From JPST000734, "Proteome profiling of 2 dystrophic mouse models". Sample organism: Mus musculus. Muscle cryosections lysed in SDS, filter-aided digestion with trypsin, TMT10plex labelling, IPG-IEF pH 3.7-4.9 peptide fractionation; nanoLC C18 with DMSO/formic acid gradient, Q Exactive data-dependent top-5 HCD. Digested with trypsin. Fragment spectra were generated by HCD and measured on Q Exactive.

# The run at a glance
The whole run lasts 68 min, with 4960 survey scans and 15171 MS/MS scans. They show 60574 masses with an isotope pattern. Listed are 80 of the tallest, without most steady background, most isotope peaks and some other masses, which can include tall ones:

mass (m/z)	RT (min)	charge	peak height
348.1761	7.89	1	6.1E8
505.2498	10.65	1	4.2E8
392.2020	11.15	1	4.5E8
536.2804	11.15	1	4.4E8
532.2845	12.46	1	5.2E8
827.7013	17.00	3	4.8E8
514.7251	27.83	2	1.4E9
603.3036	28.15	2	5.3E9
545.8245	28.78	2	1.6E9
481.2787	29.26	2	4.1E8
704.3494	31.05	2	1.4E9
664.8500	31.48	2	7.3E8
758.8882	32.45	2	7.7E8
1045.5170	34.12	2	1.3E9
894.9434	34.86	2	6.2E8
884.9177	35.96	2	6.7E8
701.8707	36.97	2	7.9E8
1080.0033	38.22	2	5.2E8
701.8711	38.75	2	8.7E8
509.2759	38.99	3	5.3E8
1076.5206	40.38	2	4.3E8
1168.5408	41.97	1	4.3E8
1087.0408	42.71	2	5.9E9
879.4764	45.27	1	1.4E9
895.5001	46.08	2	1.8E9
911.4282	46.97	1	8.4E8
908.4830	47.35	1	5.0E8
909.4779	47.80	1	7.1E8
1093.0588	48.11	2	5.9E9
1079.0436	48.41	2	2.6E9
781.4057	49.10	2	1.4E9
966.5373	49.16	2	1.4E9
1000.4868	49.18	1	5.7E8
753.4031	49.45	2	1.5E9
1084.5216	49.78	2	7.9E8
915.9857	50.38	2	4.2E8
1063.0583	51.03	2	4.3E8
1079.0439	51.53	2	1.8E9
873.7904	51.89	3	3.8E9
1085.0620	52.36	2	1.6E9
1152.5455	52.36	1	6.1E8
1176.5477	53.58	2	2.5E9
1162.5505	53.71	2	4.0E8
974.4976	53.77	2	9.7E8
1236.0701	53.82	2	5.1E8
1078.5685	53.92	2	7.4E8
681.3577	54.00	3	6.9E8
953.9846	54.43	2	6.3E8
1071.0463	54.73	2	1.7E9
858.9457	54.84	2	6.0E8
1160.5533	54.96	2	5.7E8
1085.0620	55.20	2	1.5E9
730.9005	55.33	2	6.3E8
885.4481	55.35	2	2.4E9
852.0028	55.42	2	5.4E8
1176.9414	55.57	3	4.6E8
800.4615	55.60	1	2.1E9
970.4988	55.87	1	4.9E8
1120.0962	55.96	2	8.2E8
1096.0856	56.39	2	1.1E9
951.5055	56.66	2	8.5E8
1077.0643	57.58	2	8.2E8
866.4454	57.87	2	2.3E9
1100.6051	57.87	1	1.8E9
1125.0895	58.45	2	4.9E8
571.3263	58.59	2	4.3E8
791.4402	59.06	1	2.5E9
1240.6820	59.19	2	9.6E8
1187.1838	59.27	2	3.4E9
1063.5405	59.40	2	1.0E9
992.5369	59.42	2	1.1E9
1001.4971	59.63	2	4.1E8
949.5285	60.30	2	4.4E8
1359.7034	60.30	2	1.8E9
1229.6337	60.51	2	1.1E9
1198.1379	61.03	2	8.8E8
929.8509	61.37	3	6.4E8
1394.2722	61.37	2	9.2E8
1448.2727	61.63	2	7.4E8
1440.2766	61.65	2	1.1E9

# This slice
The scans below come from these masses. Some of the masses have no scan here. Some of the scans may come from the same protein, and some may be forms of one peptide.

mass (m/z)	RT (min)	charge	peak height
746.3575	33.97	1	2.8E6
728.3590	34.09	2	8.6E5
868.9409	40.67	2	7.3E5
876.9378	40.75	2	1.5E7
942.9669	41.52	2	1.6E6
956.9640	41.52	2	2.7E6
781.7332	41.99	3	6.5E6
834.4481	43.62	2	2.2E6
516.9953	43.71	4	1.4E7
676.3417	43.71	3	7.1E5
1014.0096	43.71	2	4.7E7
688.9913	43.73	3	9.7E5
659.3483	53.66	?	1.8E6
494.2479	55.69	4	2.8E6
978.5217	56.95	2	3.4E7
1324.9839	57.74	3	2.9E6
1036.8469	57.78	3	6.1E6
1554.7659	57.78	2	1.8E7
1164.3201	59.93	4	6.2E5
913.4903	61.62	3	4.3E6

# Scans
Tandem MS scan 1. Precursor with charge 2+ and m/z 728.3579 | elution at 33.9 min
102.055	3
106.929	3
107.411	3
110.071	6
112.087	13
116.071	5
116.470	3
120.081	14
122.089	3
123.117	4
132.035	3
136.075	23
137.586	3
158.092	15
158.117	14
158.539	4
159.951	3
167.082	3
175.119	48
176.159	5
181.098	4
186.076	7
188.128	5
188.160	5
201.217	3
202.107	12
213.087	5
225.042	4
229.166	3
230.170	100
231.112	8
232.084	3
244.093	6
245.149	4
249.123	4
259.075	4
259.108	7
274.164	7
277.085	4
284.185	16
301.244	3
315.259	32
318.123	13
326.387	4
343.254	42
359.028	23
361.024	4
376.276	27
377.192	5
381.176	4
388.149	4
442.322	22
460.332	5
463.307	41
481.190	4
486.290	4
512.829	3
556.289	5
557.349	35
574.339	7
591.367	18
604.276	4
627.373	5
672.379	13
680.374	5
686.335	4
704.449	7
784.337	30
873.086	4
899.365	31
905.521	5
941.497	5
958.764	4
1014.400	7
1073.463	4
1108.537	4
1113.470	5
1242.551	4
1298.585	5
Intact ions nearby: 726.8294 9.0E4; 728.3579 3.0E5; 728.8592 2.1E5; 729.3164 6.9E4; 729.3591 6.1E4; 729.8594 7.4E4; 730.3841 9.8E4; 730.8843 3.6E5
Fragment annotation: y1 at 175.119, y6 at 784.337, y7 at 899.365, y8 at 1014.400, y9 at 1113.470, b1 at 343.254, b2 at 442.322, b3 at 557.349, b4 at 672.379, y1-NH3 at 158.092, y2-NH3 at 318.123, y3-NH3 at 481.190, a1 at 315.259, imm(R-NH3) at 112.087, imm(Y) at 136.075, intact tag at 230.170
Likeliest peptide: [TMT6plex]-IVN[Deamidated]DNATYC[Carbamidomethyl]R
Certainty: secure, 99%
Protein: Nucleolar protein 56 (Nop56, Q9D6Z1)

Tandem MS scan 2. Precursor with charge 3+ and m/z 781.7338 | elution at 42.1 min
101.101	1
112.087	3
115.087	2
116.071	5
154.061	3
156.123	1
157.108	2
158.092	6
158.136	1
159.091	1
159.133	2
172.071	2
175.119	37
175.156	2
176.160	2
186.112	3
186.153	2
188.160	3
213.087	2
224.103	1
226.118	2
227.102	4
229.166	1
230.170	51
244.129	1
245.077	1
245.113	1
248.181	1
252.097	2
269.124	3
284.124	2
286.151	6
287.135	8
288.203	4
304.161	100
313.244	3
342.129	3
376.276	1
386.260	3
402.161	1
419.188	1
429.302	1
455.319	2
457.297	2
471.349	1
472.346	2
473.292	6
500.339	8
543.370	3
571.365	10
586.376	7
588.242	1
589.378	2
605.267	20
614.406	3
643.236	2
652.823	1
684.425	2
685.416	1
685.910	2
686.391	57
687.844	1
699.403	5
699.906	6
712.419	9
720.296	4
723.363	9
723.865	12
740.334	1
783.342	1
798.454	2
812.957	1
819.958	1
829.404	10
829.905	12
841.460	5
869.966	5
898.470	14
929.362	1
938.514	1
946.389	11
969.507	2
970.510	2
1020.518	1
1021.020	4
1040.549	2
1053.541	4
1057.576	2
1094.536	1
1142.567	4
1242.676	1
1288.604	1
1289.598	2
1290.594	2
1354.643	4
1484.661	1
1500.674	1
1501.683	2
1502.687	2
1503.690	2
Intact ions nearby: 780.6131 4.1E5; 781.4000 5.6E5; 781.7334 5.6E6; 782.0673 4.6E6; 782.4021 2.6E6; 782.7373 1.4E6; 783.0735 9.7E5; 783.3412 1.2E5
Fragment annotation: y1 at 175.119, y2 at 304.161, y3 at 419.188, y4 at 605.267, y5 at 720.296, y7 at 946.389, y9^2 at 687.844, y10^2 at 723.363, y12^2 at 829.404, b2 at 571.365, b3 at 686.391, b5 at 898.470, b6 at 969.507, b7 at 1040.549, b8^2 at 699.403, b11^2 at 869.966, b13^2 at 1020.518, y1-H2O at 157.108, y1-NH3 at 158.092, y2-H2O at 286.151, y2-NH3 at 287.135, y3-NH3 at 402.161, y4-NH3 at 588.242, y7-NH3 at 929.362, a2 at 543.370, internal DP at 213.087, internal PE at 227.102, internal ED at 245.077, internal PDA at 284.124, internal PED at 342.129, internal AK[TMT6plex] at 429.302, internal K[TMT6plex]P at 455.319, internal AAK[TMT6plex] at 500.339, internal PEDWD at 643.236, internal PDAAK[TMT6plex] at 712.419, imm(R-NH3) at 112.087, imm(W) at 159.091, intact tag at 230.170, b8^2 M+1 at 699.906, y10^2 M+1 at 723.865, y12^2 M+1 at 829.905, b6 M+1 at 970.510
Likeliest peptide: [TMT6plex]-IK[Succinyl]DPDAAK[TMT6plex]PEDWDER
Certainty: probable, 90%
Protein: Calreticulin (Calr, P14211)

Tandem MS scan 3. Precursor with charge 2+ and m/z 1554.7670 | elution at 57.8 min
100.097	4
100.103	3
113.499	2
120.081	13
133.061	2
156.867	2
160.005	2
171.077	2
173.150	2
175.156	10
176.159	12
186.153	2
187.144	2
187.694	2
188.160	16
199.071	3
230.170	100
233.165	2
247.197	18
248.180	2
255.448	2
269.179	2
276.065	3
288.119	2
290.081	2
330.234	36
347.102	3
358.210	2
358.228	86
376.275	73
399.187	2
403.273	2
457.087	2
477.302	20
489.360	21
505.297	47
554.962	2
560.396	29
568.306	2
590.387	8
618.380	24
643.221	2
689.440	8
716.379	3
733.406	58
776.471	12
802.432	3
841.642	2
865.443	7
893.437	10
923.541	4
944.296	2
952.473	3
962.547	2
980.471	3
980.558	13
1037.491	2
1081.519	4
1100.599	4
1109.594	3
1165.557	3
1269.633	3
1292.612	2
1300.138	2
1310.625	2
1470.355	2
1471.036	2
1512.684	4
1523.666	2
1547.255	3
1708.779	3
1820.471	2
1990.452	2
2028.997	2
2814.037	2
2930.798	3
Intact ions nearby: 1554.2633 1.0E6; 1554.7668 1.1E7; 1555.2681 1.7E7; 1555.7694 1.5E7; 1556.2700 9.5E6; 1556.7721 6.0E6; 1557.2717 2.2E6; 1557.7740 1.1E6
Fragment annotation: y1 at 376.275, y2 at 489.360, y3 at 560.396, y4 at 689.440, y5 at 776.471, y6 at 923.541, y7 at 980.558, y8 at 1109.594, y9 at 1269.633, b1 at 358.228, b2 at 505.297, b3 at 618.380, b4 at 733.406, b5 at 893.437, b6 at 980.471, b7 at 1081.519, b9 at 1310.625, b11 at 1512.684, y7-H2O at 962.547, b4-NH3 at 716.379, b9-H2O at 1292.612, a1 at 330.234, a2 at 477.302, a3 at 590.387, a5 at 865.443, a6 at 952.473, internal DC[Carbamidomethyl] at 276.065, internal SEA at 288.119, internal C[Carbamidomethyl]E at 290.081, internal C[Carbamidomethyl]EG at 347.102, imm(F) at 120.081, intact tag at 230.170
Likeliest peptide: [TMT6plex]-QFLDC[Carbamidomethyl]STTQSDLTLC[Carbamidomethyl]EGFSEALK[TMT6plex]
Certainty: secure, 99%
Protein: Coiled-coil-helix-coiled-coil-helix domain containing 10 (Chchd10, Q7TNL9)

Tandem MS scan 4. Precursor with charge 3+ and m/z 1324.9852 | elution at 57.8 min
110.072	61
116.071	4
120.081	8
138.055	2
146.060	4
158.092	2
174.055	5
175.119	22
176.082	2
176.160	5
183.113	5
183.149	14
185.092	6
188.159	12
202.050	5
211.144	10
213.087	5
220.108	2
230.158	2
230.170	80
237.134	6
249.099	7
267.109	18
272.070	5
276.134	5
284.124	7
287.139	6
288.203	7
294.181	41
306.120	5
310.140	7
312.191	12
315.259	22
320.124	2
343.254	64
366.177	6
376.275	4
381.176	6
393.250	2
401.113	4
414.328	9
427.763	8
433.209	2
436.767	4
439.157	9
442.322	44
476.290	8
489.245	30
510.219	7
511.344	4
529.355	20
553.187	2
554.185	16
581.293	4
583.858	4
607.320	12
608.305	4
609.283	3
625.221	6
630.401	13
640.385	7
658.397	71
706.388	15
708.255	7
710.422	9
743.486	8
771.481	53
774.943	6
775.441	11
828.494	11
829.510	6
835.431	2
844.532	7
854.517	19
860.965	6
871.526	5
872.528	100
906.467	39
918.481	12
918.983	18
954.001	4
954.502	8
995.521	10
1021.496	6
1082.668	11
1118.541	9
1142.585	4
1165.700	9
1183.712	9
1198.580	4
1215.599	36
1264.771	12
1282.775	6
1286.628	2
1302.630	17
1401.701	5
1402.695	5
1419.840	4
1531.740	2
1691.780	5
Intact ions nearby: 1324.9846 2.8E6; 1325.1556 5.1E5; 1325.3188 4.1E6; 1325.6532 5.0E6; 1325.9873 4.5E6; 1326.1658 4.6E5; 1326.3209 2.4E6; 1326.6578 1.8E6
Fragment annotation: y1 at 175.119, y2 at 288.203, y4 at 607.320, y5 at 706.388, y6 at 835.431, y7 at 906.467, y8 at 1021.496, y9 at 1118.541, y10 at 1215.599, y10^2 at 608.305, y11 at 1302.630, y12 at 1401.701, b1 at 343.254, b2 at 442.322, b3 at 529.355, b4 at 658.397, b5 at 771.481, b6 at 872.528, b8 at 1082.668, b9 at 1183.712, b10 at 1282.775, b11 at 1419.840, b11^2 at 710.422, b12^2 at 774.943, b14^2 at 860.965, b15^2 at 918.481, b16^2 at 954.001, b21^2 at 1286.628, y1-NH3 at 158.092, y3-NH3 at 489.245, y10-NH3 at 1198.580, b3-H2O at 511.344, b4-H2O at 640.385, b6-H2O at 854.517, b9-H2O at 1165.700, b10-H2O at 1264.771, b17-H2O^2 at 995.521, a1 at 315.259, a2 at 414.328, a4 at 630.401, a5 at 743.486, a6 at 844.532, internal PL-CO at 183.149, internal SP at 185.092, internal PL at 211.144, internal PD at 213.087, internal VH at 237.134, internal HE-H2O at 249.099, internal HE at 267.109, internal FQ at 276.134, internal PDA at 284.124, internal LTP-H2O at 294.181, internal PPD at 310.140, internal LTP at 312.191, internal TW[Dioxidation] at 320.124, internal VHE at 366.177, internal PPDA at 381.176, internal TW[Dioxidation]L at 433.209, internal HEGD at 439.157, internal PPDAE at 510.219, imm(H) at 110.072, imm(F) at 120.081, intact tag at 230.170, b15^2 M+1 at 918.983, b16^2 M+1 at 954.502, y12 M+1 at 1402.695
Likeliest peptide: [TMT6plex]-LVSELTPLTVHEGDDATFQC[Carbamidomethyl]EVSPPDAEVTW[Dioxidation]LR
Certainty: probable, 90%
Protein: Obscurin-like protein 1 (Obsl1, D3YYU8)

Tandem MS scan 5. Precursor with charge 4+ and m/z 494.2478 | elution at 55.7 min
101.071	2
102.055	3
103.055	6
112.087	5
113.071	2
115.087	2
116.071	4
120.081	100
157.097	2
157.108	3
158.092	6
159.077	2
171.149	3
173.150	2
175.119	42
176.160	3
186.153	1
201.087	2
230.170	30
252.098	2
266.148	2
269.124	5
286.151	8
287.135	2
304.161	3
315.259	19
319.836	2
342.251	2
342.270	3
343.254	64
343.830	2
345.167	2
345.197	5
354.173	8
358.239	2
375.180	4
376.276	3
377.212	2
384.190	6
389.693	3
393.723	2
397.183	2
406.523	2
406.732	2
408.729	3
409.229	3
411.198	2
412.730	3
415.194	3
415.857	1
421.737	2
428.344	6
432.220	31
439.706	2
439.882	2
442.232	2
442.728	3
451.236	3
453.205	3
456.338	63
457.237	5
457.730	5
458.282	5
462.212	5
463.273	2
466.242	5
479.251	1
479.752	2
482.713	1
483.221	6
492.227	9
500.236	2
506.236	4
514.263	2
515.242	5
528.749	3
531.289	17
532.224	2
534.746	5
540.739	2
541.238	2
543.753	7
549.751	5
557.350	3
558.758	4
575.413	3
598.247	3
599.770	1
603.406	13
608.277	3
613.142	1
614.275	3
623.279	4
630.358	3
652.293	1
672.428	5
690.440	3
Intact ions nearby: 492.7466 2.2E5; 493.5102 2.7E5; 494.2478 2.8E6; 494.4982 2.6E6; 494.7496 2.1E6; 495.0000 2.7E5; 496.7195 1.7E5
Fragment annotation: y1 at 175.119, y2 at 304.161, y4 at 432.220, y5 at 531.289, y5^2 at 266.148, y6 at 630.358, y9^2 at 492.227, b1 at 343.254, b2 at 456.338, b3 at 603.406, b4 at 690.440, y1-H2O at 157.108, y1-NH3 at 158.092, y2-H2O at 286.151, y2-NH3 at 287.135, y4-NH3 at 415.194, y5-NH3 at 514.263, y8-H2O^2 at 439.706, y9-H2O^2 at 483.221, y10-H2O^2 at 540.739, y11-H2O^2 at 598.247, b4-H2O at 672.428, a1 at 315.259, a2 at 428.344, a3 at 575.413, internal VG at 157.097, internal SA at 159.077, internal AE at 201.087, imm(E) at 102.055, imm(R-NH3) at 112.087, imm(F) at 120.081, intact tag at 230.170, y10-H2O^2 M+1 at 541.238
Likeliest peptide: [TMT6plex]-LLFSADDSEVVVGAER plus a potassium ion in place of a proton (+37.956 Da), site not determined
Certainty: probable, 90%
Protein: Delta-sarcoglycan (Sgcd, P82347)

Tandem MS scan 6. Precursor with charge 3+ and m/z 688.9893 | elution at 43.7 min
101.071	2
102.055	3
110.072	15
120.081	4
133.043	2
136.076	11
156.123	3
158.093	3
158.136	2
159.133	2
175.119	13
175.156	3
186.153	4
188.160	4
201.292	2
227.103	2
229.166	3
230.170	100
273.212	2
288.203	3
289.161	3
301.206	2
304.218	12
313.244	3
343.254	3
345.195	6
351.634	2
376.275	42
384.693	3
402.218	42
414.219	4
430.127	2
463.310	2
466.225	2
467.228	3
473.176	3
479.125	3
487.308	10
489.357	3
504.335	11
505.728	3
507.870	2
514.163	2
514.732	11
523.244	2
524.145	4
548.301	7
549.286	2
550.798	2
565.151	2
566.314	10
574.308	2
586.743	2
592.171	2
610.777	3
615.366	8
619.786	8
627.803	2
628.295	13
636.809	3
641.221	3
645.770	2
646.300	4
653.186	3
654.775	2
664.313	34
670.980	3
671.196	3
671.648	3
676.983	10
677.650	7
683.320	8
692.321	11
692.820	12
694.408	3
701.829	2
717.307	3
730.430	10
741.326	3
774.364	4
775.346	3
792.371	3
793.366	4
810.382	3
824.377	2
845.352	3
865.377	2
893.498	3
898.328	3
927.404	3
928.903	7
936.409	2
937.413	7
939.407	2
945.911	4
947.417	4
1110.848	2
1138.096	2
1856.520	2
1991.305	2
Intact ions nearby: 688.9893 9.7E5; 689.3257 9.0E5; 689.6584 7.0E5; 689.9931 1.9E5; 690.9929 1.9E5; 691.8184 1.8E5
Fragment annotation: y1 at 376.275, y2 at 504.335, y4^2 at 384.693, y5^2 at 466.225, y6^2 at 523.244, y8^2 at 636.809, b2 at 402.218, b3 at 549.286, b4 at 664.313, y2-NH3 at 487.308, y6-NH3^2 at 514.732, y8-H2O^2 at 627.803, y8-NH3^2 at 628.295, y9-H2O^2 at 692.321, y9-NH3^2 at 692.820, b4-H2O at 646.300, b5-H2O at 775.346, p-NH3^3 at 683.320, imm(Q) at 101.071, imm(E) at 102.055, imm(F) at 120.081, imm(Y) at 136.076, intact tag at 230.170
Likeliest peptide: [TMT6plex]-GDFDENLNYPEQK[TMT6plex], carrying a calcium ion in place of two protons (+37.947 Da) at an undetermined site
Certainty: probable, 90%
Protein: Vacuolar protein sorting-associated protein 29 (Vps29, Q9QZ88)

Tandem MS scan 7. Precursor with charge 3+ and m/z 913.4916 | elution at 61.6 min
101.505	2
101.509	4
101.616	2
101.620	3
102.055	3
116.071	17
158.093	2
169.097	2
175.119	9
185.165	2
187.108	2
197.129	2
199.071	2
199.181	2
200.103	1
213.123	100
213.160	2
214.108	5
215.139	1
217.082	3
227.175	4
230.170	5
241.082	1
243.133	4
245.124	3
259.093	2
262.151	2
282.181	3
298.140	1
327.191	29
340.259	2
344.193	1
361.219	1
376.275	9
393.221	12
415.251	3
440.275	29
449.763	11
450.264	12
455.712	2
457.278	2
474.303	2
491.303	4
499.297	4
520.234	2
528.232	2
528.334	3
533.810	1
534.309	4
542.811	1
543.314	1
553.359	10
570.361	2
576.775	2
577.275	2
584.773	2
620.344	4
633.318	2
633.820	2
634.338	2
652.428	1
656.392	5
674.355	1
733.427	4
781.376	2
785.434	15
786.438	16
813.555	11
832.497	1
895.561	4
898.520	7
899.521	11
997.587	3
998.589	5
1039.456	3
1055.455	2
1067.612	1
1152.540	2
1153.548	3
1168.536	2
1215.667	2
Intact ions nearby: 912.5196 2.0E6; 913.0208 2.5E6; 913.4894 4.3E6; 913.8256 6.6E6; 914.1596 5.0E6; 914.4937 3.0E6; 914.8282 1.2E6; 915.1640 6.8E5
Fragment annotation: y1 at 376.275, y2 at 491.303, y3 at 620.344, y4 at 733.427, y5 at 832.497, b3 at 634.338, b6 at 1055.455, b7 at 1168.536, y8-H2O^2 at 542.811, y14-NH3^2 at 898.520, imm(E) at 102.055, intact tag at 230.170, y8-H2O^2 M+1 at 543.314
Likeliest peptide: [TMT6plex]-QFEM[Dioxidation]EELILELAAQVLEDK[TMT6plex]
Certainty: uncertain, 40%
Close rivals: something else, uncertain, 60%
Protein: Calsequestrin-1 (Casq1, O09165), if the peptide is right

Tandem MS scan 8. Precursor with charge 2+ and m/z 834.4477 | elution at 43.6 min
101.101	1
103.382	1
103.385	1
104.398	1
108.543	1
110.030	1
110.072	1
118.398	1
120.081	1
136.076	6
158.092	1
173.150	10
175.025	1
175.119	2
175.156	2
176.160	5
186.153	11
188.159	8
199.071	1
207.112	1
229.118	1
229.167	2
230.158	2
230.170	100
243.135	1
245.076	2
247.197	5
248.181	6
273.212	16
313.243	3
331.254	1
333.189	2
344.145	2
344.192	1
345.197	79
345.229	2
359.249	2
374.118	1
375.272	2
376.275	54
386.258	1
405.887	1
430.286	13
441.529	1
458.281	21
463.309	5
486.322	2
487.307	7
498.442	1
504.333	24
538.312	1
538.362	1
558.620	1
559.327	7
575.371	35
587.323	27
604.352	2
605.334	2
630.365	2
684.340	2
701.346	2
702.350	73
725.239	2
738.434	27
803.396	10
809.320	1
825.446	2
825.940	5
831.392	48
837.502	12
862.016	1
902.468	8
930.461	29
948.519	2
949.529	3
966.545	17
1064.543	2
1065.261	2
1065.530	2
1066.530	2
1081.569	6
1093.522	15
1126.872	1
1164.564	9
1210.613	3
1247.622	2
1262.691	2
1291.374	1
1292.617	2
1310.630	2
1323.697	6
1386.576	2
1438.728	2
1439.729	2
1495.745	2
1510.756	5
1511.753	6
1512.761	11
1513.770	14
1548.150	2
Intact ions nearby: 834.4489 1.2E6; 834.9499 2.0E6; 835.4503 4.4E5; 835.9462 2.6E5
Fragment annotation: y1 at 376.275, y2 at 504.333, y3 at 575.371, y7 at 1081.569, y9 at 1323.697, b1 at 345.197, b3 at 587.323, b7 at 1093.522, b8 at 1164.564, b9 at 1292.617, y1-NH3 at 359.249, y2-H2O at 486.322, y2-NH3 at 487.307, y7-NH3 at 1064.543, a3 at 559.327, a7 at 1065.530, p-H2O^2 at 825.446, p-NH3^2 at 825.940, internal EDV at 344.145, imm(Y) at 136.076, intact tag at 230.170, a7 M+1 at 1066.530
Likeliest peptide: [TMT6plex]-DELYEDVAQK[TMT6plex]
Certainty: uncertain, 50%
Close rivals: [TMT6plex]-DELYEDAVQK[TMT6plex], outside chance, 15%; [TMT6plex]-DLEYEDAVQK[TMT6plex], outside chance, 10%; something else, outside chance, 25%

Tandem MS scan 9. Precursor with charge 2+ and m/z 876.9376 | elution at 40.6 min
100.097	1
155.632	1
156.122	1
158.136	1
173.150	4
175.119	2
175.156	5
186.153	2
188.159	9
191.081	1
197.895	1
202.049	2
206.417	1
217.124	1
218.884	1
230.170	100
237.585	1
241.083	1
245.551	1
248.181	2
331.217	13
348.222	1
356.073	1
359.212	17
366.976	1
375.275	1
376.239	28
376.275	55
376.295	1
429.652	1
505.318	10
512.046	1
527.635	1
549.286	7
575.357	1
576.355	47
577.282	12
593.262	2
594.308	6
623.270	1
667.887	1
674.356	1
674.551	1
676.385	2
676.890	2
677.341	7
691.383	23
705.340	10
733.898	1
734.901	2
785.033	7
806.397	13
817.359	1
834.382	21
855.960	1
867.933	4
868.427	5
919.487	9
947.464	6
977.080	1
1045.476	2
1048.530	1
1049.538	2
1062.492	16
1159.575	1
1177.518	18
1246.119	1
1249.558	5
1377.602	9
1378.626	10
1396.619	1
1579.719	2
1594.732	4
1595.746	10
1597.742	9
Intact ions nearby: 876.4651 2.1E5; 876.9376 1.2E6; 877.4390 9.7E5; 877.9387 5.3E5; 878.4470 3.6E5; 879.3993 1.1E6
Fragment annotation: y1 at 376.275, y2 at 505.318, y3 at 576.355, y4 at 691.383, y6 at 919.487, y7 at 1048.530, b1 at 359.212, b2 at 577.282, b3 at 705.340, b4 at 834.382, b5 at 947.464, b6 at 1062.492, b7 at 1177.518, b9 at 1377.602, y4-NH3 at 674.356, y8-NH3 at 1159.575, b4-NH3 at 817.359, b6-NH3 at 1045.476, a1 at 331.217, a2 at 549.286, a3 at 677.341, p-H2O^2 at 867.933, p-NH3^2 at 868.427, intact tag at 230.170, y7 M+1 at 1049.538
Likeliest peptide: [TMT6plex]-EW[Dioxidation]QELDDAEK[TMT6plex]
Certainty: probable, 90%
Protein: 26S proteasome non-ATPase regulatory subunit 2 (Psmd2, Q8VDM4)

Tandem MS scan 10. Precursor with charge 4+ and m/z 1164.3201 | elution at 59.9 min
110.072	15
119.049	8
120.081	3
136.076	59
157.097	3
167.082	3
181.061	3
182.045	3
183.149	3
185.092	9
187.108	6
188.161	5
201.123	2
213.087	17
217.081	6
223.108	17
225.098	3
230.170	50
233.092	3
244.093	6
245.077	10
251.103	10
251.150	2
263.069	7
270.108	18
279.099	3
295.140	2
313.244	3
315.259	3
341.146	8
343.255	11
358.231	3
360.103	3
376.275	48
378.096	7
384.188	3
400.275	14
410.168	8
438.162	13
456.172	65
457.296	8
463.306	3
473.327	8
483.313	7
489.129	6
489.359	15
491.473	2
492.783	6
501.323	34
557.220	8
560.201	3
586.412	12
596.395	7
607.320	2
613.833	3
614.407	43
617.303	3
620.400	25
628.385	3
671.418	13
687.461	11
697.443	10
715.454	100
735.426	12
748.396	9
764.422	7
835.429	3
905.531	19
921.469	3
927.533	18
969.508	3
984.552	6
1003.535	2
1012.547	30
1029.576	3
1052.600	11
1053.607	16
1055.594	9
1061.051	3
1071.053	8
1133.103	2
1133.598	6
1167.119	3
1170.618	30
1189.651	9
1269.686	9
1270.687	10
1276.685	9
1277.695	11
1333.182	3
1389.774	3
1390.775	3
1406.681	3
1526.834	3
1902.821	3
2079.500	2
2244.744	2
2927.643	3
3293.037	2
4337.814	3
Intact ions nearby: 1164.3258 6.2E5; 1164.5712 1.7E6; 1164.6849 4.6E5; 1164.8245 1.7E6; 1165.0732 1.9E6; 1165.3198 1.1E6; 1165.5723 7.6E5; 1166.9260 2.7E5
Fragment annotation: y1 at 376.275, y2 at 489.359, y3 at 620.400, y4 at 735.426, y6 at 905.531, y7 at 1052.600, y8 at 1189.651, y9 at 1276.685, y10 at 1389.774, y11 at 1526.834, y16^2 at 1012.547, b1 at 343.255, b2 at 400.275, b3 at 501.323, b4 at 614.407, b5 at 715.454, b7 at 927.533, b8 at 984.552, b9 at 1055.594, b10 at 1170.618, b11 at 1269.686, y16-H2O^2 at 1003.535, y17-H2O^2 at 1061.051, y19-H2O^2 at 1167.119, b3-H2O at 483.313, b4-H2O at 596.395, b5-H2O at 697.443, a1 at 315.259, a3 at 473.327, a4 at 586.412, a5 at 687.461, internal PS-CO at 157.097, internal PS-H2O at 167.082, internal PS at 185.092, internal SL at 201.123, internal PD at 213.087, internal DE-CO at 217.081, internal YS-CO at 223.108, internal SH at 225.098, internal YS-H2O at 233.092, internal DGA at 244.093, internal DE at 245.077, internal YS at 251.103, internal HL at 251.150, internal DM[Oxidation] at 263.069, internal PDG at 270.108, internal YD at 279.099, internal PDGA at 341.146, internal DED at 360.103, internal DDM[Oxidation] at 378.096, internal PDGAD at 456.172, imm(H) at 110.072, imm(F) at 120.081, imm(Y) at 136.076, intact tag at 230.170, b11 M+1 at 1270.687, y9 M+1 at 1277.695, y10 M+1 at 1390.775
Likeliest peptide: [TMT6plex]-LGTITPDGADVYSYDEDDM[Oxidation]VLDPSLAEHLSHFGIDMLK[TMT6plex]
Certainty: secure, 99%
Protein: Ubiquitin carboxyl-terminal hydrolase 5 (Usp5, P56399)

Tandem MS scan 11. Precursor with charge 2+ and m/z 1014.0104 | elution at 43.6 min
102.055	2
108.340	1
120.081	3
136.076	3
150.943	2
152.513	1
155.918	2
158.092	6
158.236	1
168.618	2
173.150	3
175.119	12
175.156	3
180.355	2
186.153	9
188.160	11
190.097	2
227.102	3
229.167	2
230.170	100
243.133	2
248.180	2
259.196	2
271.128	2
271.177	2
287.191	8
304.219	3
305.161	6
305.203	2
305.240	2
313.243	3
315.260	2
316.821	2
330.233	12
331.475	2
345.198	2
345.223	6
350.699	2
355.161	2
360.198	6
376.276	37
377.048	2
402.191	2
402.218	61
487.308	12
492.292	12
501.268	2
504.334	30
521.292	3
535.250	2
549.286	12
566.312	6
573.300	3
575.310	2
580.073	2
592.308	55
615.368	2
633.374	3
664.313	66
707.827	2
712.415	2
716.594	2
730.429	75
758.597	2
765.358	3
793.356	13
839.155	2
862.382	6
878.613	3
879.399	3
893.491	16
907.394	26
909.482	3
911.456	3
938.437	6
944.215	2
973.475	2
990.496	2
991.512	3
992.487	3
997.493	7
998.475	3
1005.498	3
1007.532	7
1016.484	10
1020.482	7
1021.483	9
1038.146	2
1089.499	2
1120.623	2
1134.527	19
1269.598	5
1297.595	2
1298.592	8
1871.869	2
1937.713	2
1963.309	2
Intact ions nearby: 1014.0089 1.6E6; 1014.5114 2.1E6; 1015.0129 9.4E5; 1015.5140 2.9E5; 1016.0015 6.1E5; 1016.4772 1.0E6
Relative to scan 6, this peptide measures about 37.94 Da lighter. The peaks in common include scan 6's b2, b3, b4, y1 and y2.
Fragment annotation: y1 at 376.276, y2 at 504.334, y3 at 633.374, y4 at 730.429, y5 at 893.491, y6 at 1007.532, y7 at 1120.623, b1 at 287.191, b2 at 402.218, b3 at 549.286, b4 at 664.313, b5 at 793.356, b6 at 907.394, b7 at 1020.482, b8 at 1134.527, b9 at 1297.595, y2-NH3 at 487.308, y3-H2O at 615.368, y4-H2O at 712.415, a1 at 259.196, a3 at 521.292, a5 at 765.358, a6 at 879.399, a7 at 992.487, a9 at 1269.598, p-NH3^2 at 1005.498, internal PE at 227.102, internal PEQ at 355.161, imm(E) at 102.055, imm(F) at 120.081, imm(Y) at 136.076, intact tag at 230.170, b7 M+1 at 1021.483
Likeliest peptide: [TMT6plex]-GDFDENLNYPEQK[TMT6plex]
Certainty: secure, 99%
Protein: Vacuolar protein sorting-associated protein 29 (Vps29, Q9QZ88)

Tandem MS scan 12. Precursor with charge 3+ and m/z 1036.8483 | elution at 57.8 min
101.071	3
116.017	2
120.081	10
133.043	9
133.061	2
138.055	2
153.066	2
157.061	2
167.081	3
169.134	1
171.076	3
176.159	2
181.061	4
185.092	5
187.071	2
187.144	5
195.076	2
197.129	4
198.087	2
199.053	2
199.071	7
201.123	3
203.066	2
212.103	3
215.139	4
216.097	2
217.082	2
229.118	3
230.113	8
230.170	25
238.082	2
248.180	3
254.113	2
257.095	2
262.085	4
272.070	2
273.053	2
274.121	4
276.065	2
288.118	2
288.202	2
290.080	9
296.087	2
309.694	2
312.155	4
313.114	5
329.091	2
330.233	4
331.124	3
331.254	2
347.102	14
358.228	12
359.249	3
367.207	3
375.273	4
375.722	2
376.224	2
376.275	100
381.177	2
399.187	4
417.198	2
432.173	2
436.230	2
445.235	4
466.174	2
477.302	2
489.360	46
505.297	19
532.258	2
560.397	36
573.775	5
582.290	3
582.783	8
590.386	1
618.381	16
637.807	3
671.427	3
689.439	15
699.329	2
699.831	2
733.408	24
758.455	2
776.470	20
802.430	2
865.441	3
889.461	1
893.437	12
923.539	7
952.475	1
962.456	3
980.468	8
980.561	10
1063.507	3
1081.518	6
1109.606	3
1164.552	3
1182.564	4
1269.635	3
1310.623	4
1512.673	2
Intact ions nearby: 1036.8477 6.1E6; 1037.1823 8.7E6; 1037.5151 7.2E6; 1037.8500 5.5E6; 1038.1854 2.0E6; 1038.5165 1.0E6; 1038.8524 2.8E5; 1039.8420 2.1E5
Same neutral mass as scan 3, at another charge and at about the same time. Recurring here: that scan's y2, y3, y4, y5, y6, y7, y8 and y9.
Fragment annotation: y1 at 376.275, y2 at 489.360, y3 at 560.397, y4 at 689.439, y5 at 776.470, y6 at 923.539, y7 at 980.561, y8 at 1109.606, y9 at 1269.635, b1 at 358.228, b2 at 505.297, b3 at 618.381, b4 at 733.408, b5 at 893.437, b6 at 980.468, b7 at 1081.518, b8 at 1182.564, b9 at 1310.623, b11 at 1512.673, y1-NH3 at 359.249, y4-H2O at 671.427, y5-H2O at 758.455, b6-H2O at 962.456, b7-H2O at 1063.507, b8-H2O at 1164.552, a1 at 330.233, a2 at 477.302, a3 at 590.386, a5 at 865.441, a6 at 952.475, internal EG at 187.071, internal LT-CO at 187.144, internal LT-H2O at 197.129, internal QS-H2O at 198.087, internal SE-H2O at 199.071, internal LD-CO at 201.123, internal SD at 203.066, internal TQ-H2O at 212.103, internal LT at 215.139, internal QS at 216.097, internal SE at 217.082, internal LD at 229.118, internal TQ at 230.113, internal C[Carbamidomethyl]E-CO at 262.085, internal C[Carbamidomethyl]E-H2O at 272.070, internal LC[Carbamidomethyl] at 274.121, internal DC[Carbamidomethyl] at 276.065, internal SEA at 288.118, internal C[Carbamidomethyl]E at 290.080, internal QSD-H2O at 313.114, internal C[Carbamidomethyl]EG-H2O at 329.091, internal QSD at 331.124, internal C[Carbamidomethyl]EG at 347.102, internal SDLT at 417.198, internal TQSD at 432.173, imm(Q) at 101.071, imm(F) at 120.081, imm(C(cam)) at 133.043, intact tag at 230.170
Likeliest peptide: [TMT6plex]-QFLDC[Carbamidomethyl]STTQSDLTLC[Carbamidomethyl]EGFSEALK[TMT6plex]
Certainty: secure, 99%
Protein: Coiled-coil-helix-coiled-coil-helix domain containing 10 (Chchd10, Q7TNL9)

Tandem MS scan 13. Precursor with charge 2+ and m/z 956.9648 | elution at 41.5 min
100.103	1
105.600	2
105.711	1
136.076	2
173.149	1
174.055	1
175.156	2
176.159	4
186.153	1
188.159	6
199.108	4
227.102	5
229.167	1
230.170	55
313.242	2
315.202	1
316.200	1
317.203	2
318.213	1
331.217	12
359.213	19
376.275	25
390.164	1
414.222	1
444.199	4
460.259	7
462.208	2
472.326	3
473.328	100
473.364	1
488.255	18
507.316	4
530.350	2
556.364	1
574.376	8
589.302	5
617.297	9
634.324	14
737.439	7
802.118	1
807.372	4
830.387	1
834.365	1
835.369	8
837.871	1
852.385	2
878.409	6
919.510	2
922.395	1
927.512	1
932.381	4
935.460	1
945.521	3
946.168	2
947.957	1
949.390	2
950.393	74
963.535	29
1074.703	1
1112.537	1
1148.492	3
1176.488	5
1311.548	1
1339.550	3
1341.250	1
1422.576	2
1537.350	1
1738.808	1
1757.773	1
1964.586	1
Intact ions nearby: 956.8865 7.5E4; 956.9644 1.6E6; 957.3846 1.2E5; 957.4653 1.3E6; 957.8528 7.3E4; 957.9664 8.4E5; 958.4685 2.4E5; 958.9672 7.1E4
Fragment annotation: y1 at 376.275, y2 at 473.328, y3 at 574.376, y4 at 737.439, y6 at 963.535, b1 at 359.213, b2 at 488.255, b3 at 617.297, b4 at 835.369, b5 at 950.393, b7 at 1176.488, b8 at 1339.550, y3-H2O at 556.364, y6-H2O at 945.521, b5-H2O at 932.381, b9-H2O at 1422.576, a1 at 331.217, a2 at 460.259, a3 at 589.302, a4 at 807.372, a5 at 922.395, a7 at 1148.492, p-H2O^2 at 947.957, internal TP at 199.108, internal PE at 227.102, internal PEY at 390.164, imm(Y) at 136.076, intact tag at 230.170
Likeliest peptide: [TMT6plex]-EEEW[Dioxidation]DPEYTPK[TMT6plex]
Certainty: probable, 90%
Protein: Thyroid hormone receptor-associated protein 3 (Thrap3, Q569Z6) (or a close relative)

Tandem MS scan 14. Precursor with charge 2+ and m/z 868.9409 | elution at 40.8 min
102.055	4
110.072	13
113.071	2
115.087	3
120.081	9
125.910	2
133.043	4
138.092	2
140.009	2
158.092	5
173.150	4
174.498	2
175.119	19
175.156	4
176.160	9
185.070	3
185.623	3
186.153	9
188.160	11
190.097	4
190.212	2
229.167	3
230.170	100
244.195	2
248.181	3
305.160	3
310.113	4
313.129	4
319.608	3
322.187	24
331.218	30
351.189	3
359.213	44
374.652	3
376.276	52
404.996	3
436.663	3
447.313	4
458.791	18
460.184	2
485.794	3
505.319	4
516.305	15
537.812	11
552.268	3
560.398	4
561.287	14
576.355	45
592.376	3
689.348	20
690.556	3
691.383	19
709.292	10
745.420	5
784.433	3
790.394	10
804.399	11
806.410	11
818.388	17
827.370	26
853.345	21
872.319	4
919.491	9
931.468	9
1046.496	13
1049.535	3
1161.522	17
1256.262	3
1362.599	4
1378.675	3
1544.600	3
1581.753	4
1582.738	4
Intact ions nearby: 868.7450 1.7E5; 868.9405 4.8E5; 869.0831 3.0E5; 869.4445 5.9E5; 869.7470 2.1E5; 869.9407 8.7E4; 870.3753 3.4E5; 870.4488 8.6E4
Against scan 9, this peptide measures about 15.99 Da lighter. Shared peaks include scan 9's b1, y1, y2, y3, y4 and y6. Moved by the same mass: that scan's b2 to 561.287, b3 to 689.348, b4 to 818.388, b5 to 931.468, b6 to 1046.496.
Fragment annotation: y1 at 376.276, y2 at 505.319, y3 at 576.355, y4 at 691.383, y5 at 806.410, y6 at 919.491, y9 at 1378.675, b1 at 359.213, b2 at 561.287, b3 at 689.348, b4 at 818.388, b5 at 931.468, b6 at 1046.496, b7 at 1161.522, a1 at 331.218, a4 at 790.394, internal W[Oxidation]QE at 460.184, imm(E) at 102.055, intact tag at 230.170
Likeliest peptide: [TMT6plex]-EW[Oxidation]QELDDAEK[TMT6plex]
Certainty: probable, 90%
Protein: 26S proteasome non-ATPase regulatory subunit 2 (Psmd2, Q8VDM4)

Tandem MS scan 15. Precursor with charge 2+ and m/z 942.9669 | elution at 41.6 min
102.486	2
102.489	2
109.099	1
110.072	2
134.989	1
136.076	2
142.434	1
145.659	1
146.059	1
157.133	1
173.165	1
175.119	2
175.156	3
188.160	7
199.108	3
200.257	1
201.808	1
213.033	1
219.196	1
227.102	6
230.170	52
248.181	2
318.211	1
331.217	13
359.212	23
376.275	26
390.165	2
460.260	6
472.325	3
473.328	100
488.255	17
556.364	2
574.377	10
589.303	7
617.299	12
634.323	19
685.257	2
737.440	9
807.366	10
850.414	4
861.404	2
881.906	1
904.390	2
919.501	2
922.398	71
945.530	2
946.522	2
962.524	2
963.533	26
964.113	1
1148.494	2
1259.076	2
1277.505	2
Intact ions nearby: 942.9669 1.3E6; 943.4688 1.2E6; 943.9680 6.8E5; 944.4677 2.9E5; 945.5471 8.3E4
Compared with scan 13, the neutral mass is about 28.00 Da lighter. Shared peaks include scan 13's b1, b2, b3, y1, y2, y3, y4 and y6. Moved by the same mass: scan 13's b4 to 807.366, b5 to 922.398, b7 to 1148.494.
Fragment annotation: y1 at 376.275, y2 at 473.328, y3 at 574.377, y4 at 737.440, y6 at 963.533, b1 at 359.212, b2 at 488.255, b3 at 617.299, b4 at 807.366, b5 at 922.398, b7 at 1148.494, y3-H2O at 556.364, y6-H2O at 945.530, b5-H2O at 904.390, a1 at 331.217, a2 at 460.260, a3 at 589.303, internal TP at 199.108, internal PE at 227.102, internal PEY at 390.165, imm(Y) at 136.076, intact tag at 230.170
Likeliest peptide: [TMT6plex]-EEEW[Trp->Kynurenin]DPEYTPK[TMT6plex]
Certainty: probable, 90%
Protein: Thyroid hormone receptor-associated protein 3 (Thrap3, Q569Z6) (or a close relative)

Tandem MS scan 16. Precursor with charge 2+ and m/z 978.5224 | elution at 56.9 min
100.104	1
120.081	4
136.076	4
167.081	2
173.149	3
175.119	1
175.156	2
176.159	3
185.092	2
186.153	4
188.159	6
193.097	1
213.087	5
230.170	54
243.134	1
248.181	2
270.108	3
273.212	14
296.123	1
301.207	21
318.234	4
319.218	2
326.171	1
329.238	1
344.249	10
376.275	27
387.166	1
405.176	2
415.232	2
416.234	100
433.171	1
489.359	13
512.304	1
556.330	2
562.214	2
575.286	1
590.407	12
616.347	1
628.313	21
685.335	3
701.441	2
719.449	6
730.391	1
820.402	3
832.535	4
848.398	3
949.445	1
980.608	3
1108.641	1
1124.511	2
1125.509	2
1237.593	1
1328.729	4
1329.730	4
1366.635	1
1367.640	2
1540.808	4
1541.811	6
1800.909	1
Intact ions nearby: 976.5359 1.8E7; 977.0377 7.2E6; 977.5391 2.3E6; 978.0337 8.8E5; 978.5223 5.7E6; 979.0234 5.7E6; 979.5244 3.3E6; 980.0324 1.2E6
Fragment annotation: y1 at 376.275, y2 at 489.359, y3 at 590.407, y4 at 719.449, y5 at 832.535, y7 at 1108.641, y9 at 1328.729, y11 at 1540.808, b1 at 301.207, b2 at 416.234, b4 at 628.313, b5 at 685.335, b6 at 848.398, b8 at 1124.511, b9 at 1237.593, b10 at 1366.635, y4-H2O at 701.441, a1 at 273.212, a6 at 820.402, internal DP-CO at 185.092, internal DP at 213.087, internal LE at 243.134, internal PDG at 270.108, internal PDGY at 433.171, internal PDGYE at 562.214, imm(F) at 120.081, imm(Y) at 136.076, intact tag at 230.170, b8 M+1 at 1125.509, y9 M+1 at 1329.730, b10 M+1 at 1367.640, y11 M+1 at 1541.811
Likeliest peptide: [TMT6plex]-ADPDGYEFLETLK[TMT6plex]
Certainty: secure, 99%
Protein: Calsequestrin-1 (Casq1, O09165)

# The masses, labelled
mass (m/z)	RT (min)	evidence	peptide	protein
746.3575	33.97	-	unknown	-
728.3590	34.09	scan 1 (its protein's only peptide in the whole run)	[TMT6plex]-IVN[Deamidated]DNATYC[Carbamidomethyl]R	Nop56 (rests on one peptide)
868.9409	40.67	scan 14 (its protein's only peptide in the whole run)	[TMT6plex]-EW[Oxidation]QELDDAEK[TMT6plex]	Psmd2 (rests on one peptide)
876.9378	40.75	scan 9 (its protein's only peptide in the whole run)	[TMT6plex]-EW[Dioxidation]QELDDAEK[TMT6plex]	Psmd2 (rests on one peptide)
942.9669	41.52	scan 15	[TMT6plex]-EEEW[Trp->Kynurenin]DPEYTPK[TMT6plex]	Thrap3 (or a close relative)
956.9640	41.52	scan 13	[TMT6plex]-EEEW[Dioxidation]DPEYTPK[TMT6plex]	Thrap3 (or a close relative)
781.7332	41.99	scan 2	[TMT6plex]-IK[Succinyl]DPDAAK[TMT6plex]PEDWDER	Calr
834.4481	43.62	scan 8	[TMT6plex]-DELYEDVAQK[TMT6plex] (only a guess)	-
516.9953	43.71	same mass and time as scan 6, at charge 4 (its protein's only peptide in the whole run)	[TMT6plex]-GDFDENLNYPEQK[TMT6plex] and a calcium ion in place of two protons (+37.947 Da), position not fixed by the fragments	Vps29 (rests on one peptide)
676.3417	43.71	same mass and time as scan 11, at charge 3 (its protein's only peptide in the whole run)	[TMT6plex]-GDFDENLNYPEQK[TMT6plex]	Vps29 (rests on one peptide)
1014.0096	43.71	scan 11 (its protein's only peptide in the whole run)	[TMT6plex]-GDFDENLNYPEQK[TMT6plex]	Vps29 (rests on one peptide)
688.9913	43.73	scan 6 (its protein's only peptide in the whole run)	[TMT6plex]-GDFDENLNYPEQK[TMT6plex], carrying a calcium ion in place of two protons (+37.947 Da) at an undetermined site	Vps29 (rests on one peptide)
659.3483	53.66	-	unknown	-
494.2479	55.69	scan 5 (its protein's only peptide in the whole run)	[TMT6plex]-LLFSADDSEVVVGAER + a potassium ion in place of a proton (+37.956 Da) (site open)	Sgcd (rests on one peptide)
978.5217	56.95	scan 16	[TMT6plex]-ADPDGYEFLETLK[TMT6plex]	Casq1
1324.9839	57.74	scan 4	[TMT6plex]-LVSELTPLTVHEGDDATFQC[Carbamidomethyl]EVSPPDAEVTW[Dioxidation]LR	Obsl1
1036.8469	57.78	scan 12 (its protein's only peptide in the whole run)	[TMT6plex]-QFLDC[Carbamidomethyl]STTQSDLTLC[Carbamidomethyl]EGFSEALK[TMT6plex]	Chchd10 (rests on one peptide)
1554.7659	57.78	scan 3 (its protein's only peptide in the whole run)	[TMT6plex]-QFLDC[Carbamidomethyl]STTQSDLTLC[Carbamidomethyl]EGFSEALK[TMT6plex]	Chchd10 (rests on one peptide)
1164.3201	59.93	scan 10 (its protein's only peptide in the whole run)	[TMT6plex]-LGTITPDGADVYSYDEDDM[Oxidation]VLDPSLAEHLSHFGIDMLK[TMT6plex]	Usp5 (rests on one peptide)
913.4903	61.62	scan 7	[TMT6plex]-QFEM[Dioxidation]EELILELAAQVLEDK[TMT6plex] (only a guess)	Casq1, if the peptide is right